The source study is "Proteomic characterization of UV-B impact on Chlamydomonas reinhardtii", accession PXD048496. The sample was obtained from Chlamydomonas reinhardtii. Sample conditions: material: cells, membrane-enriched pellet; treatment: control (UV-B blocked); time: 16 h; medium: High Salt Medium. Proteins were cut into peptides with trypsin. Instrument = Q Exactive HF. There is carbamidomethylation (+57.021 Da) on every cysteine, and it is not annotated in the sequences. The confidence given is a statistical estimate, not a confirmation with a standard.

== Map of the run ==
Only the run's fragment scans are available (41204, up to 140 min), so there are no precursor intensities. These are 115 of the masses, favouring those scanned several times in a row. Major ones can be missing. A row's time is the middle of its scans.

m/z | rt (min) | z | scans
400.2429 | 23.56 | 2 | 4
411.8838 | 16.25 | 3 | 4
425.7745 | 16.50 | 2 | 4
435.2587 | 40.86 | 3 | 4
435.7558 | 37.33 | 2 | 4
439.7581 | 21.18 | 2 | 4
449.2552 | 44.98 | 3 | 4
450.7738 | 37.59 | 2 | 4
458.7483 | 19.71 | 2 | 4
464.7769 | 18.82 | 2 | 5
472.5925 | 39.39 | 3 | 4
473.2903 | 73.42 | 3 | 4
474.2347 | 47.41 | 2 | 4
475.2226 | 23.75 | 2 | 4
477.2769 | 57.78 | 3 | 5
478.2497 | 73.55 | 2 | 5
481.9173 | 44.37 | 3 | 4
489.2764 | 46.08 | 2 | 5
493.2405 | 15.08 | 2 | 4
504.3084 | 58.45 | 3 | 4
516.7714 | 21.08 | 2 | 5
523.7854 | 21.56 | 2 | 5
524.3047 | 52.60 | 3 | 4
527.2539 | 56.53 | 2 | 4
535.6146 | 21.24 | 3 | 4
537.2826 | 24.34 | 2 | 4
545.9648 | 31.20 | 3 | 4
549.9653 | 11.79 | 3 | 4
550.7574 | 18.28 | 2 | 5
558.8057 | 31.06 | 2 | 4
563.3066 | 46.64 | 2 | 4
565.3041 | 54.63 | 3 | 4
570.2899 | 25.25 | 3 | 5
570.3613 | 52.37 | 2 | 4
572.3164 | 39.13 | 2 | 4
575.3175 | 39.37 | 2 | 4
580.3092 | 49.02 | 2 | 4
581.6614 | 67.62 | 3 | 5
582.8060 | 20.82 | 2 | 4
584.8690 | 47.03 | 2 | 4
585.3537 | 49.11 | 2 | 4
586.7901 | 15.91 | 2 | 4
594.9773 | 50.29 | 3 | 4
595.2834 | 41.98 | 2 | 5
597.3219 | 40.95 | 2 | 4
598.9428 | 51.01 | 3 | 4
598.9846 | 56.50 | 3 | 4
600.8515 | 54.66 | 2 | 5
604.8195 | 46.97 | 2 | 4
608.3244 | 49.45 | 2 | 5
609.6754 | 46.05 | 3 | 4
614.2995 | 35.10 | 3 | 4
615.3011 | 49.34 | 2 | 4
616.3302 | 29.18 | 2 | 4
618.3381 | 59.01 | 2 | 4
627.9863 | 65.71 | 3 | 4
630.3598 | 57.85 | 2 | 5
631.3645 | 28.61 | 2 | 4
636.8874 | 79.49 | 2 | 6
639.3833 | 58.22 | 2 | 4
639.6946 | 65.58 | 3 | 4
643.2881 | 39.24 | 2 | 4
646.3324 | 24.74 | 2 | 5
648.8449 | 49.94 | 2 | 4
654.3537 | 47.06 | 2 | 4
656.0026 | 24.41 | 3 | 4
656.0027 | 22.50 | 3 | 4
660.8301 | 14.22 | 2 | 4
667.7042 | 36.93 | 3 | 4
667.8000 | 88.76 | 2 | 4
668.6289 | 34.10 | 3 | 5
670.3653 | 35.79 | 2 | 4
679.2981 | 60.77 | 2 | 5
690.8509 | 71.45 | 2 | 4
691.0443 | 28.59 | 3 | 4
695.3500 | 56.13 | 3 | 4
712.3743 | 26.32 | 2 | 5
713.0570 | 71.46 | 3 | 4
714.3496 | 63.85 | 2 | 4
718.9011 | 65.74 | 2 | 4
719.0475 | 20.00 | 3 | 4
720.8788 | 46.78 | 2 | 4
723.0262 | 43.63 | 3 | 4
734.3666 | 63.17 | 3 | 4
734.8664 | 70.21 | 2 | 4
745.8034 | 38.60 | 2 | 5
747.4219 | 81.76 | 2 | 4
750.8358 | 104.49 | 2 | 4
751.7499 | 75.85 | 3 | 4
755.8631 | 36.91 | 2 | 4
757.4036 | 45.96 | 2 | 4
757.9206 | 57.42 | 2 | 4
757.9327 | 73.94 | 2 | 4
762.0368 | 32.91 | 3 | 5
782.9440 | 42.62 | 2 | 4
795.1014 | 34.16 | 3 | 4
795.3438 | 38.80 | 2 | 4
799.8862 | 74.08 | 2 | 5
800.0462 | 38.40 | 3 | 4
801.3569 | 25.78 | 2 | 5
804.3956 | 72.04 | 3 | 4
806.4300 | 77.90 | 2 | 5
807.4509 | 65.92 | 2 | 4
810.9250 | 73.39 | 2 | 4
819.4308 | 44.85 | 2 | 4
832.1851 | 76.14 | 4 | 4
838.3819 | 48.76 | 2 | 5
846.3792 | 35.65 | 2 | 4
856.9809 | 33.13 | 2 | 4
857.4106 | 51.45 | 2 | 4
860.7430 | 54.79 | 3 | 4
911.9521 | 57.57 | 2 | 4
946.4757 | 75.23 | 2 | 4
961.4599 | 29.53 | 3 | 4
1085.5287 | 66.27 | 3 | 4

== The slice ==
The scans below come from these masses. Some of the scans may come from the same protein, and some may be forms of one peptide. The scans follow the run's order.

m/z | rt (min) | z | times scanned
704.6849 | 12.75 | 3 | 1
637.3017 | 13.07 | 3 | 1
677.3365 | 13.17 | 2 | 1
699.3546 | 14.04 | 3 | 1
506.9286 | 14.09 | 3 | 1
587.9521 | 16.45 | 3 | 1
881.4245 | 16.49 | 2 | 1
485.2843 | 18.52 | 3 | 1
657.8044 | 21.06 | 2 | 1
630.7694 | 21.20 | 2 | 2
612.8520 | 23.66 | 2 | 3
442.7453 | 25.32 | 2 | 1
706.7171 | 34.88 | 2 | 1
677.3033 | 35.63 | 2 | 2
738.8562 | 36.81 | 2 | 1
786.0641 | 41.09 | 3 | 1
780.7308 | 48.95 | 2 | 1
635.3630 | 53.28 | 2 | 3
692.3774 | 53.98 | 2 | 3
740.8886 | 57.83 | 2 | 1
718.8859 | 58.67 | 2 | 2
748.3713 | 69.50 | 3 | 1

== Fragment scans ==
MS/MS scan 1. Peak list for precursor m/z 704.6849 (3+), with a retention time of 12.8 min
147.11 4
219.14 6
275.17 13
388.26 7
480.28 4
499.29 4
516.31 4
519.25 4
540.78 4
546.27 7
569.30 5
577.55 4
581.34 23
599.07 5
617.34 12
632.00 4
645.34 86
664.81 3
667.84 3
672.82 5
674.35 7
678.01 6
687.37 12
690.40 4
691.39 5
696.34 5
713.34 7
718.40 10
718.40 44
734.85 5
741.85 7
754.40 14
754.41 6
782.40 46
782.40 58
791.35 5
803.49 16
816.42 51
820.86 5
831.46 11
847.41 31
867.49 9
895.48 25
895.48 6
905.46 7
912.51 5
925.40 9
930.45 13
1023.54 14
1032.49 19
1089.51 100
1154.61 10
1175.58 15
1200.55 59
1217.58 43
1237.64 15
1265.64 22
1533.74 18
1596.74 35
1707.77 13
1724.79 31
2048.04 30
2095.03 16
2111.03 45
Peaks accounted for:
147.11,y1
275.17,y3
388.26,y4
516.31,y5
687.37,y7
847.41,y8
1032.49,y10
1089.51,y11
1217.58,y12
546.27,b4
645.34,b5
782.40,b6
895.48,b7
1023.54,b8
540.78,b9 2+
569.30,b10 2+
1265.64,b11
713.34,b12 2+
741.85,b13 2+
1596.74,b14
1724.79,b15
499.29,y5-NH3
1200.55,y12-NH3
581.34,b5-CH4SO
718.40,b6-CH4SO
1707.77,b15-NH3
617.34,a5
754.40,a6
867.49,a7
Candidate sequences:
  M(+15.99)REIVHIQGGQCGNQIGAK [0.99]

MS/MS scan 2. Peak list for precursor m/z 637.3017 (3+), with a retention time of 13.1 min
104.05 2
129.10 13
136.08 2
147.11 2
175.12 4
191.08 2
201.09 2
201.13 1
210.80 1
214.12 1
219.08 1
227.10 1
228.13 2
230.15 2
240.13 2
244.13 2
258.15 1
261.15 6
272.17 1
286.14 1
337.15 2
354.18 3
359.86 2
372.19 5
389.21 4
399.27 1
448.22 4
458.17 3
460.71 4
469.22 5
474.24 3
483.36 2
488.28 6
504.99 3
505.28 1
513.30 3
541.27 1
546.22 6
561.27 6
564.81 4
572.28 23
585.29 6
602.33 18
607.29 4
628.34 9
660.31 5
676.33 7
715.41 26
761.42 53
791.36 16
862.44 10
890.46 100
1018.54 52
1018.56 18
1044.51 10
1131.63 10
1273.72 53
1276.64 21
Peaks accounted for:
147.11,y1
261.15,y2
389.21,y3
488.28,y4
602.33,y5
715.41,y6
862.44,y7
219.08,b2
448.22,b4
676.33,b6
791.36,b7
460.71,b8 2+
129.10,y1-H2O
244.13,y2-NH3
372.19,y3-NH3
585.29,y5-NH3
191.08,a2
474.24,internal M(+15.99)LNV
104.05,imm(M)
Candidate sequences:
  MSTKEVDEQM(+15.99)LNVQNK [0.99]
Probably co-isolated: AAIKEGSELTVR (2+), giving y1 175.12, b5 513.30, y7 761.42, y8 890.46, y9 1018.54, y10 1131.63

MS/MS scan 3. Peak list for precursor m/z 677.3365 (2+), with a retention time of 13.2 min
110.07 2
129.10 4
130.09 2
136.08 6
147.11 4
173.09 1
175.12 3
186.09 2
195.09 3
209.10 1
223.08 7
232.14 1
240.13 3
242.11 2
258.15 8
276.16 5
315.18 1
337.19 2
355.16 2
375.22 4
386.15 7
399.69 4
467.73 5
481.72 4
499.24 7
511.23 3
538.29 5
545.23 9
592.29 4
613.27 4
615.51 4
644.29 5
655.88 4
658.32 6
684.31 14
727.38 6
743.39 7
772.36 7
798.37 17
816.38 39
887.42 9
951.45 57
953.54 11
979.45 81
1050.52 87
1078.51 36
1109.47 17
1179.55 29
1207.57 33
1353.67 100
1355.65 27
Peaks accounted for:
147.11,y1
276.16,y2
375.22,y3
538.29,y4
545.23,b5
658.32,b6
816.38,b8
979.45,b9
1078.51,b10
1207.57,b11
129.10,y1-H2O
130.09,y1-NH3
258.15,y2-H2O
798.37,b8-H2O
399.69,b8-H2O 2+
951.45,a9
1050.52,a10
1353.67,parent
136.08,imm(Y)
Candidate sequences:
  GRDSEIGTYVEK [0.99]

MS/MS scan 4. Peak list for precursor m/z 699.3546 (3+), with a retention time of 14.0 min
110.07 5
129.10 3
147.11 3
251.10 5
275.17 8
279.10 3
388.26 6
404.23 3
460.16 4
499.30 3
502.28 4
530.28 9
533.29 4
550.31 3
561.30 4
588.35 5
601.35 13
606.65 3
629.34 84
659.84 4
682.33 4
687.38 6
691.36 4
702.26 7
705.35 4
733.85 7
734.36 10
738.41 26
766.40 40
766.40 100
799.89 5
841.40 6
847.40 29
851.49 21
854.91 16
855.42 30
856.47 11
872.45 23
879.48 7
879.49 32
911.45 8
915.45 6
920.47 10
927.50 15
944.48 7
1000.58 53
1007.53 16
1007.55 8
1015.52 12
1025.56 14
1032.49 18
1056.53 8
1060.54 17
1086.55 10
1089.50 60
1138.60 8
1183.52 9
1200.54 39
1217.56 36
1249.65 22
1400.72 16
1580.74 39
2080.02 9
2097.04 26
Relative to scan 1, the neutral mass is about 15.99 Da lighter. Shared peaks include scan 1's y1, y3, y4, y7, y8, y10, y11 and y12. Shifted by that mass: that scan's b4 to 530.28, b5 to 629.34, b6 to 766.40, b7 to 879.49, b8 to 1007.55.
Peaks accounted for:
147.11,y1
275.17,y3
388.26,y4
687.38,y7
847.40,y8
1032.49,y10
1089.50,y11
1217.56,y12
734.36,y14 2+
530.28,b4
629.34,b5
766.40,b6
879.49,b7
1007.55,b8
561.30,b10 2+
1249.65,b11
705.35,b12 2+
733.85,b13 2+
1580.74,b14
854.91,b15 2+
911.45,b16 2+
129.10,y1-H2O
499.30,y5-NH3
1200.54,y12-NH3
502.28,a4
601.35,a5
738.41,a6
851.49,a7
460.16,internal QCGN
110.07,imm(H)
Candidate sequences:
  MREIVHIQGGQCGNQIGAK [0.99]

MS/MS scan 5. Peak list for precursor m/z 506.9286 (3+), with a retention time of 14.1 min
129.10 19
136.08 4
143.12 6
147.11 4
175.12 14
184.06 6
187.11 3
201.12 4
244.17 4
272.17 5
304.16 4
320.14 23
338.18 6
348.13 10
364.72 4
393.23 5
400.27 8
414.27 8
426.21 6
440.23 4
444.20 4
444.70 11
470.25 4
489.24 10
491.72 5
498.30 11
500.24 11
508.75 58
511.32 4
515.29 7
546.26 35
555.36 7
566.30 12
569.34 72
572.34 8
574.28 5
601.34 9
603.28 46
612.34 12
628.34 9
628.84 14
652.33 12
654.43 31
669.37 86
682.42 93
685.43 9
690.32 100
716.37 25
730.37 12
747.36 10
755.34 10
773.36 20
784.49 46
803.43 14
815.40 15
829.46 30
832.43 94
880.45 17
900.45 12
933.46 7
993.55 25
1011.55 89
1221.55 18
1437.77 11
Peaks accounted for:
175.12,y1
304.16,y2
489.24,y4
546.26,y5
603.28,y6
690.32,y7
498.30,b4
569.34,b5
682.42,b6
829.46,b7
654.43,a6
Candidate sequences:
  VRLEALM(+15.99)SGGGQER [0.99]

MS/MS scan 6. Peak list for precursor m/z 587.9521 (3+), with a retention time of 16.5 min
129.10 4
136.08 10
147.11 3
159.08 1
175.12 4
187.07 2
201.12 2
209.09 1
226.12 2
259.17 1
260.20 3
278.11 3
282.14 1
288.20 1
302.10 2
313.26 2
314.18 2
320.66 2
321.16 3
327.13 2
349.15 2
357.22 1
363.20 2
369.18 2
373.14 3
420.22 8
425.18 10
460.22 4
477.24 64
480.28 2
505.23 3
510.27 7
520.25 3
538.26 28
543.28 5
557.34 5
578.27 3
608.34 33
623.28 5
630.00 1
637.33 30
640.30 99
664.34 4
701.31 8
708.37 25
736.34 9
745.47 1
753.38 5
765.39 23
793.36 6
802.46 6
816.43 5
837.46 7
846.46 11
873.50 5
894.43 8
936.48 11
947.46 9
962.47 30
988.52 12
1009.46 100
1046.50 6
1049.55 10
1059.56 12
Peaks accounted for:
175.12,y1
363.20,y3
420.22,y4
477.24,y5
640.30,y6
320.66,y6 2+
159.08,b2
425.18,b4
538.26,b5
637.33,b6
708.37,b7
765.39,b8
894.43,b9
1009.46,b10
505.23,b10 2+
460.22,y5-NH3
623.28,y6-NH3
520.25,b5-H2O
510.27,a5
187.07,internal GE
278.11,internal YGG
302.10,internal GED
136.08,imm(Y)
Candidate sequences:
  TGEHIVAGEDIYGGTSR [0.99]

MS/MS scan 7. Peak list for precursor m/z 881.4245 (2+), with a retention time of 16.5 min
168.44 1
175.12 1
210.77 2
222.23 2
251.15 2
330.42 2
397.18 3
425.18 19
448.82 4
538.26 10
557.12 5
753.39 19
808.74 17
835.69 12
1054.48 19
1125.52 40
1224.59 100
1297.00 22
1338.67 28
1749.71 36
The same neutral mass as scan 6, in a different charge state and at about the same time. Recurring here: scan 6's b4, b5 and y1.
Peaks accounted for:
175.12,y1
753.39,y7
1054.48,y10
1125.52,y11
1224.59,y12
425.18,b4
538.26,b5
397.18,a4
251.15,internal HI
Candidate sequences:
  TGEHIVAGEDIYGGTSR [0.90]

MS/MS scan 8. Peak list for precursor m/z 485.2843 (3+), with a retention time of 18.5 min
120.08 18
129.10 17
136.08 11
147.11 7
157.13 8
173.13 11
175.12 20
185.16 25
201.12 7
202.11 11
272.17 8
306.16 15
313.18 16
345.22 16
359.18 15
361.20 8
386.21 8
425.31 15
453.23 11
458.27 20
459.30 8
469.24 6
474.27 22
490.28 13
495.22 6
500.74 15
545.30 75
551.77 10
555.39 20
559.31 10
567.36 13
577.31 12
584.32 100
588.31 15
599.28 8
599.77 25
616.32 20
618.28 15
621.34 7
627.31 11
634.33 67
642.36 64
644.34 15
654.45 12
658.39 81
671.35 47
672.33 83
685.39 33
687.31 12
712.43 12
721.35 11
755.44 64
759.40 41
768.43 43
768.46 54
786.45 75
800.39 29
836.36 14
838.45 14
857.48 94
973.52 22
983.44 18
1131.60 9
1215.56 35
Peaks accounted for:
175.12,y1
272.17,y2
386.21,y3
584.32,y5
671.35,y6
800.39,y7
555.39,b5
654.45,b6
Candidate sequences:
  TKLVLVESPTNPR [0.99]

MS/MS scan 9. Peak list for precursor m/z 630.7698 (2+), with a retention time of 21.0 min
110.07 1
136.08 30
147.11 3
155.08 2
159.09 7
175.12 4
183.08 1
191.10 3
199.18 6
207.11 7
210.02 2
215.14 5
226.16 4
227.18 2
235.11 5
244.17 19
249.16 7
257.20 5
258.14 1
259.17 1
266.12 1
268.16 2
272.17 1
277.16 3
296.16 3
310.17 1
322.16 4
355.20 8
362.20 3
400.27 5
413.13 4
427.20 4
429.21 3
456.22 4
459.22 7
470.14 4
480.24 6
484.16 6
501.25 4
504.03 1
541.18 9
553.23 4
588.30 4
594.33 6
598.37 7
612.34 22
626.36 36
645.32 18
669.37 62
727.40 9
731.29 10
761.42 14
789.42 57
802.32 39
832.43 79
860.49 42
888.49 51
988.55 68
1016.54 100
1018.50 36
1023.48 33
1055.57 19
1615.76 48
Peaks accounted for:
191.10,y2
456.22,y5
802.32,y8
183.08,b2
296.16,b3
459.22,b4
553.23,y6-H2O
155.08,a2
268.16,a3
110.07,imm(H)
136.08,imm(Y)
Candidate sequences:
  (-17.03)-QALYACDHGATA [0.90]

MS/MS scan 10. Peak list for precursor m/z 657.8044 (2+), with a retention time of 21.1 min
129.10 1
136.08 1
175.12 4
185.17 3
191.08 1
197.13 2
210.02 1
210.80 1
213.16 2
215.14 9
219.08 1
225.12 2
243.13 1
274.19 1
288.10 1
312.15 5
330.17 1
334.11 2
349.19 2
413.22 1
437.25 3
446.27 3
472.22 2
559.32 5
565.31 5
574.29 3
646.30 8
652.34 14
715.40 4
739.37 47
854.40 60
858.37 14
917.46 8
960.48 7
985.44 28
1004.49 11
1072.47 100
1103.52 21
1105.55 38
Peaks accounted for:
175.12,y1
274.19,y2
437.25,y3
565.31,y4
652.34,y5
739.37,y6
854.40,y7
985.44,y8
1072.47,y9
243.13,b2
330.17,b3
225.12,b2-H2O
312.15,b3-H2O
215.14,a2
191.08,internal SM-CO
219.08,internal SM
334.11,internal SMD
136.08,imm(Y)
Candidate sequences:
  ELSMDSSQYVR [0.99]

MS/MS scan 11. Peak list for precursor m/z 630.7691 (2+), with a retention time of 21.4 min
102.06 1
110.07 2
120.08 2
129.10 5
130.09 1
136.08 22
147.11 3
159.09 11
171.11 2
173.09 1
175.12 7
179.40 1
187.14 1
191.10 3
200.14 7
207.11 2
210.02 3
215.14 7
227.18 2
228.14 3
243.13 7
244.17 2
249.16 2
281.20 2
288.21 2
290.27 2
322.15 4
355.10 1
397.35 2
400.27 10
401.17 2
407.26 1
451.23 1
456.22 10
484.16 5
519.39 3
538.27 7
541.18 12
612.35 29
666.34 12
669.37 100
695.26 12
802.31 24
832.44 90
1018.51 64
Same precursor as scan 9 and at about the same time. The peaks in common include scan 9's y2, y5 and y8.
Peaks accounted for:
191.10,y2
456.22,y5
802.31,y8
173.09,y2-H2O
110.07,imm(H)
136.08,imm(Y)
Candidate sequences:
  (-17.03)-QALYACDHGATA [0.90]

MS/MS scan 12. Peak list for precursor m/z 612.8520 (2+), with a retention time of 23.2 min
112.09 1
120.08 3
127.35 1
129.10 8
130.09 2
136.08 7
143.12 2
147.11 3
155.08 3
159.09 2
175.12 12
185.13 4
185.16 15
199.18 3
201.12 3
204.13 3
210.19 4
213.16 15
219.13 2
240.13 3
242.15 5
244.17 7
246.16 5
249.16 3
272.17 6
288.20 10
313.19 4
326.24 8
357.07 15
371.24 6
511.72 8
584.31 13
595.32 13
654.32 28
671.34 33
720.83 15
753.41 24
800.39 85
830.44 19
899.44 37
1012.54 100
Compared with scan 8, the neutral mass is about 229.14 Da lighter. The peaks in common include scan 8's y1, y2, y5, y6 and y7. Shifted by that mass: that scan's b5 to 326.24 (b3 here).
Peaks accounted for:
175.12,y1
272.17,y2
584.31,y5
671.34,y6
800.39,y7
899.44,y8
1012.54,y9
213.16,b2
326.24,b3
654.32,y6-NH3
185.16,a2
112.09,imm(R-NH3)
Candidate sequences:
  LVLVESPTNPR [0.99]

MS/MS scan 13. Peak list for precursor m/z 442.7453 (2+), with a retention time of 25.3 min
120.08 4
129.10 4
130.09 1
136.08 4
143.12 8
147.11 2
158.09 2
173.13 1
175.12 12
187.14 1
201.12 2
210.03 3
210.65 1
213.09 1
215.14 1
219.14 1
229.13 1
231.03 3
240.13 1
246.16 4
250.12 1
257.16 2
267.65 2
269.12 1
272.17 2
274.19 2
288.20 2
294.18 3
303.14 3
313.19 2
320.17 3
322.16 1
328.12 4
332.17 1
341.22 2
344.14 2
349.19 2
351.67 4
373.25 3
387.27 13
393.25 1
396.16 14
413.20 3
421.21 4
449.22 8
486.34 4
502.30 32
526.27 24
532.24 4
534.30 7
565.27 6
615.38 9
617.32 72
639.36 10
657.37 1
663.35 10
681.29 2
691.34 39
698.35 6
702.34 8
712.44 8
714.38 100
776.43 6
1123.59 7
Peaks accounted for:
175.12,y1
274.19,y2
387.27,y3
502.30,y4
617.32,y5
714.38,y6
158.09,y1-NH3
257.16,y2-NH3
143.12,a2
213.09,internal PD
328.12,internal PDD
344.14,internal DDL
Candidate sequences:
  GLPDDLVR [0.99]

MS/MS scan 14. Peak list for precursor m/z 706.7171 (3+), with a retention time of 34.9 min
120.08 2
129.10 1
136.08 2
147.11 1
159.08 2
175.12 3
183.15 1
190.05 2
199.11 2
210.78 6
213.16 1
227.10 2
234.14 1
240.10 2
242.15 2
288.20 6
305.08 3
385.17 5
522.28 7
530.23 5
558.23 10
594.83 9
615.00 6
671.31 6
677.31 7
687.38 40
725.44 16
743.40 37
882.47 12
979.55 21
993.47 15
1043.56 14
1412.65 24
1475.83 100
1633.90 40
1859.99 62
Peaks accounted for: nothing assigned
Candidate sequences: no peptide assigned

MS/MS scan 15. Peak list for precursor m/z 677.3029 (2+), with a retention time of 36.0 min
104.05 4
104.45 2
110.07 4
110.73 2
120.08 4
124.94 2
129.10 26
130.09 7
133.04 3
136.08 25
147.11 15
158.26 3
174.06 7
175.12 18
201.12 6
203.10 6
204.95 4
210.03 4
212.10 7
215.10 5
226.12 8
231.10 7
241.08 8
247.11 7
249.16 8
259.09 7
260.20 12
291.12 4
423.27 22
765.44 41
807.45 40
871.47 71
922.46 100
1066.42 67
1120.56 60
Peaks accounted for:
147.11,y1
260.20,y2
807.45,y6
922.46,y7
174.06,b1
129.10,y1-H2O
130.09,y1-NH3
104.05,imm(M)
120.08,imm(F)
Candidate sequences:
  (+42.01)-MEEDFDREIK [0.99]

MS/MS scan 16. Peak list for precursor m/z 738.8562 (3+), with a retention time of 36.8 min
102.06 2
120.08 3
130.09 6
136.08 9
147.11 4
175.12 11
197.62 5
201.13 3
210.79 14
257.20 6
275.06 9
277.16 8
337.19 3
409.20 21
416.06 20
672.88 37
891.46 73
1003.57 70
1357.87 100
Peaks accounted for: nothing assigned
Candidate sequences: no reliable match

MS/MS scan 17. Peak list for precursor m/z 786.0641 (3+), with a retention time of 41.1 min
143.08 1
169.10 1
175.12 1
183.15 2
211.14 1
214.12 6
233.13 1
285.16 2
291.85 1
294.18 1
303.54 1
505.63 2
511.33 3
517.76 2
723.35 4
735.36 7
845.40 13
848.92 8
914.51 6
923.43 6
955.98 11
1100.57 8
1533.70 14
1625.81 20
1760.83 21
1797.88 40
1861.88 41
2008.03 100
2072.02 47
Peaks accounted for:
175.12,y1
1533.70,y12
845.40,y14 2+
1760.83,y15
1861.88,y16
2072.02,y18
143.08,b2
214.12,b3
285.16,b4
1625.81,y14-CH4SO
1797.88,y16-CH4SO
2008.03,y18-CH4SO
Candidate sequences:
  AAAAPLTAGVPASDREQWLM(+15.99)ER [0.90]

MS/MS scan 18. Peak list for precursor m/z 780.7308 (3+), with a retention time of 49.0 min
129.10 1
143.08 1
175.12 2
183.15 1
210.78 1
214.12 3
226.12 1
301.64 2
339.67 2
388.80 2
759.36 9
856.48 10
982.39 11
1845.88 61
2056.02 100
Against scan 17, this peptide measures about 16.00 Da lighter. Shared peaks include that scan's b2, b3 and y1. Moved by the same mass: that scan's y16 to 1845.88, y18 to 2056.02.
Peaks accounted for:
175.12,y1
759.36,y12 2+
1845.88,y16
2056.02,y18
143.08,b2
214.12,b3
Candidate sequences:
  AAAAPLTAGVPASDREQWLMER [0.90]

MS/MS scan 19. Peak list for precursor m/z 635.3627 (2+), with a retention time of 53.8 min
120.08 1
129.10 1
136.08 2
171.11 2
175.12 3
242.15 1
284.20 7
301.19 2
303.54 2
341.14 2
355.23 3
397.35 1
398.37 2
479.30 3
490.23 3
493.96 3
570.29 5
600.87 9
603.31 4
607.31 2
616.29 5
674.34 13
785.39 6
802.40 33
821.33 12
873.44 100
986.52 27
Peaks accounted for:
175.12,y1
490.23,y4
603.31,y5
674.34,y6
802.40,y7
873.44,y8
986.52,y9
171.11,b2
284.20,b3
785.39,y7-NH3
242.15,internal ALG
355.23,internal GLIA
Candidate sequences:
  LGLIAQALGEER [0.99]

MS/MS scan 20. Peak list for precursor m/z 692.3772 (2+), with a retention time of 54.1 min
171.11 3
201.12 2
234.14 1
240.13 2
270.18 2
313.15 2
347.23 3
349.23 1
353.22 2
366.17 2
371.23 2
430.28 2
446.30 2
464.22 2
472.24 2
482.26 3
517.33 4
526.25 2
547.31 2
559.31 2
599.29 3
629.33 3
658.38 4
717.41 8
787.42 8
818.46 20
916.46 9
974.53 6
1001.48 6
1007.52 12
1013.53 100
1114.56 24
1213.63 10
Peaks accounted for:
430.28,y4
559.31,y5
658.38,y6
787.42,y7
916.46,y8
1013.53,y9
1114.56,y10
1213.63,y11
171.11,b2
270.18,b3
371.23,b4
353.22,b4-H2O
1007.52,b10-H2O
201.12,internal VT
Candidate sequences:
  AVVTPEEVEALAR [0.99]

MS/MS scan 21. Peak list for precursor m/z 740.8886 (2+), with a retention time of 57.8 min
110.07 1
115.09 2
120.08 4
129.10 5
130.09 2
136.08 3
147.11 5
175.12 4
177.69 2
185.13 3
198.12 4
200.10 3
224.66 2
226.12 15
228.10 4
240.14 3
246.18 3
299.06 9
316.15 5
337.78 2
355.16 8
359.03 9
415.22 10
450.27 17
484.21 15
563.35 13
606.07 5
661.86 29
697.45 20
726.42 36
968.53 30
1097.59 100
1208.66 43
Peaks accounted for:
147.11,y1
246.18,y2
450.27,y4
563.35,y5
726.42,y6
968.53,y8
1097.59,y9
661.86,y11 2+
129.10,y1-H2O
130.09,y1-NH3
198.12,internal PQ-CO
226.12,internal PQ
355.16,internal PQE
484.21,internal PQEE
120.08,imm(F)
136.08,imm(Y)
Candidate sequences:
  ASPQEEIYIGFVK [0.99]

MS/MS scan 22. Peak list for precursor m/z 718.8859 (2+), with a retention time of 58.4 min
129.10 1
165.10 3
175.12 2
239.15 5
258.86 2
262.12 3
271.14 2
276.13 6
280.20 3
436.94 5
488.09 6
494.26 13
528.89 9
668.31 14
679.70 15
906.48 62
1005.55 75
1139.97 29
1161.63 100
Peaks accounted for:
175.12,y1
906.48,y7
1005.55,y8
1161.63,y10
276.13,b2
Candidate sequences:
  FQGVVSQLFQQR [0.90]

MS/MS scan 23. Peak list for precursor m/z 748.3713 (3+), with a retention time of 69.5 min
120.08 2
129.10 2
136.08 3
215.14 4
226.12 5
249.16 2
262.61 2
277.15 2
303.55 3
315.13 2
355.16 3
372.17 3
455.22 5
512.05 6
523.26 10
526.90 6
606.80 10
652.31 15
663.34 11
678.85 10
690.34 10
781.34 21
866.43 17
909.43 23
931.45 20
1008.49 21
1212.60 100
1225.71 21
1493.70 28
Relative to scan 21, the neutral mass is about 762.33 Da heavier. Moved by the same mass: that scan's y1 to 909.43 (y8 here), y2 to 1008.49 (y9 here), y4 to 1212.60 (y11 here).
Peaks accounted for:
523.26,y5
652.31,y6
781.34,y7
909.43,y8
455.22,y8 2+
1008.49,y9
1212.60,y11
606.80,y11 2+
663.34,y12 2+
226.12,internal PQ
249.16,internal IY-CO
277.15,internal IY
355.16,internal PQE
372.17,internal EEI
120.08,imm(F)
136.08,imm(Y)
Candidate sequences:
  ASPQEEIYIGFVKEEGFGSR [0.90]

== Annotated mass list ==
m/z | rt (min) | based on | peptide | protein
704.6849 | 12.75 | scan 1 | M(+15.99)REIVHIQGGQCGNQIGAK | TUBB1
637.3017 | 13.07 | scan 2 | MSTKEVDEQM(+15.99)LNVQNK | TUBB1
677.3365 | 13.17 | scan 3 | GRDSEIGTYVEK | Uncharacterized protein (A8IVJ7)
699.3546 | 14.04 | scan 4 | MREIVHIQGGQCGNQIGAK | TUBB1
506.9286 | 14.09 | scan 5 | VRLEALM(+15.99)SGGGQER | cysteine desulfurase (A0A2K3E3W0)
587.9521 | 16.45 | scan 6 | TGEHIVAGEDIYGGTSR | cysteine-S-conjugate beta-lyase (A0A2K3CUB3)
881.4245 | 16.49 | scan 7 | TGEHIVAGEDIYGGTSR | cysteine-S-conjugate beta-lyase (A0A2K3CUB3)
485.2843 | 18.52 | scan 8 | TKLVLVESPTNPR | cysteine-S-conjugate beta-lyase (A0A2K3CUB3)
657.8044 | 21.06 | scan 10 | ELSMDSSQYVR | Phosphatase PP2A regulatory subunit A/Splicing factor 3B subunit 1-like HEAT repeat domain-containing protein (A0A2K3D8G0)
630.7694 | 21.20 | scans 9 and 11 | (-17.03)-QALYACDHGATA | Phosphatase PP2A regulatory subunit A/Splicing factor 3B subunit 1-like HEAT repeat domain-containing protein (A0A2K3D8G0)
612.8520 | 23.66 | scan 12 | LVLVESPTNPR | cysteine-S-conjugate beta-lyase (A0A2K3CUB3)
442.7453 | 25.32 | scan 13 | GLPDDLVR | cysteine-S-conjugate beta-lyase (A0A2K3CUB3)
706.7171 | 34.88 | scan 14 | unknown | -
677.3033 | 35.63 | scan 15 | (+42.01)-MEEDFDREIK | Uncharacterized protein (A8HX77)
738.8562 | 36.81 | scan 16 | unknown | -
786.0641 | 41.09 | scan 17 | AAAAPLTAGVPASDREQWLM(+15.99)ER | cysteine-S-conjugate beta-lyase (A0A2K3CUB3)
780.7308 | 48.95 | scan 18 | AAAAPLTAGVPASDREQWLMER | cysteine-S-conjugate beta-lyase (A0A2K3CUB3)
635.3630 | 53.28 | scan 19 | LGLIAQALGEER | Phosphatase PP2A regulatory subunit A/Splicing factor 3B subunit 1-like HEAT repeat domain-containing protein (A0A2K3D8G0)
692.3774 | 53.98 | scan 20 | AVVTPEEVEALAR | Uncharacterized protein (A8HX77)
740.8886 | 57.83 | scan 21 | ASPQEEIYIGFVK | Uncharacterized protein (A8IFN3)
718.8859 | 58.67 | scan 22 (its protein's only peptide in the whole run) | FQGVVSQLFQQR | ATP-dependent Clp protease proteolytic subunit (A8IL21) (rests on one peptide)
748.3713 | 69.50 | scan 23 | ASPQEEIYIGFVKEEGFGSR | Uncharacterized protein (A8IFN3)

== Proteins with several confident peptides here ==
- Scans 1, 2 and 4: 2 peptides of Tubulin beta-1/beta-2 chain (TUBB1, P04690). These scans cover residues 1-19 and 321-336 of its 443 residues.
- Scans 6, 7, 8, 12, 13, 17 and 18: 5 peptides of cysteine-S-conjugate beta-lyase (CHLRE_16g669550v5, A0A2K3CUB3). These scans cover residues 339-355, 388-400, 603-610 and 681-702 of its 721 residues.
- Scans 9, 10, 11 and 19: 3 peptides of Phosphatase PP2A regulatory subunit A/Splicing factor 3B subunit 1-like HEAT repeat domain-containing protein (CHLRE_11g477300v5, A0A2K3D8G0). These scans cover residues 32-43, 325-335 and 574-585 of its 585 residues.
- Scans 15 and 20: 2 peptides of Uncharacterized protein (CHLRE_06g262850v5, A8HX77). These scans cover residues 1-10 and 130-142 of its 256 residues.
- Scans 21 and 23: 2 peptides of Uncharacterized protein (CHLRE_03g164000v5, A8IFN3). These scans cover residues 39-58 of its 233 residues.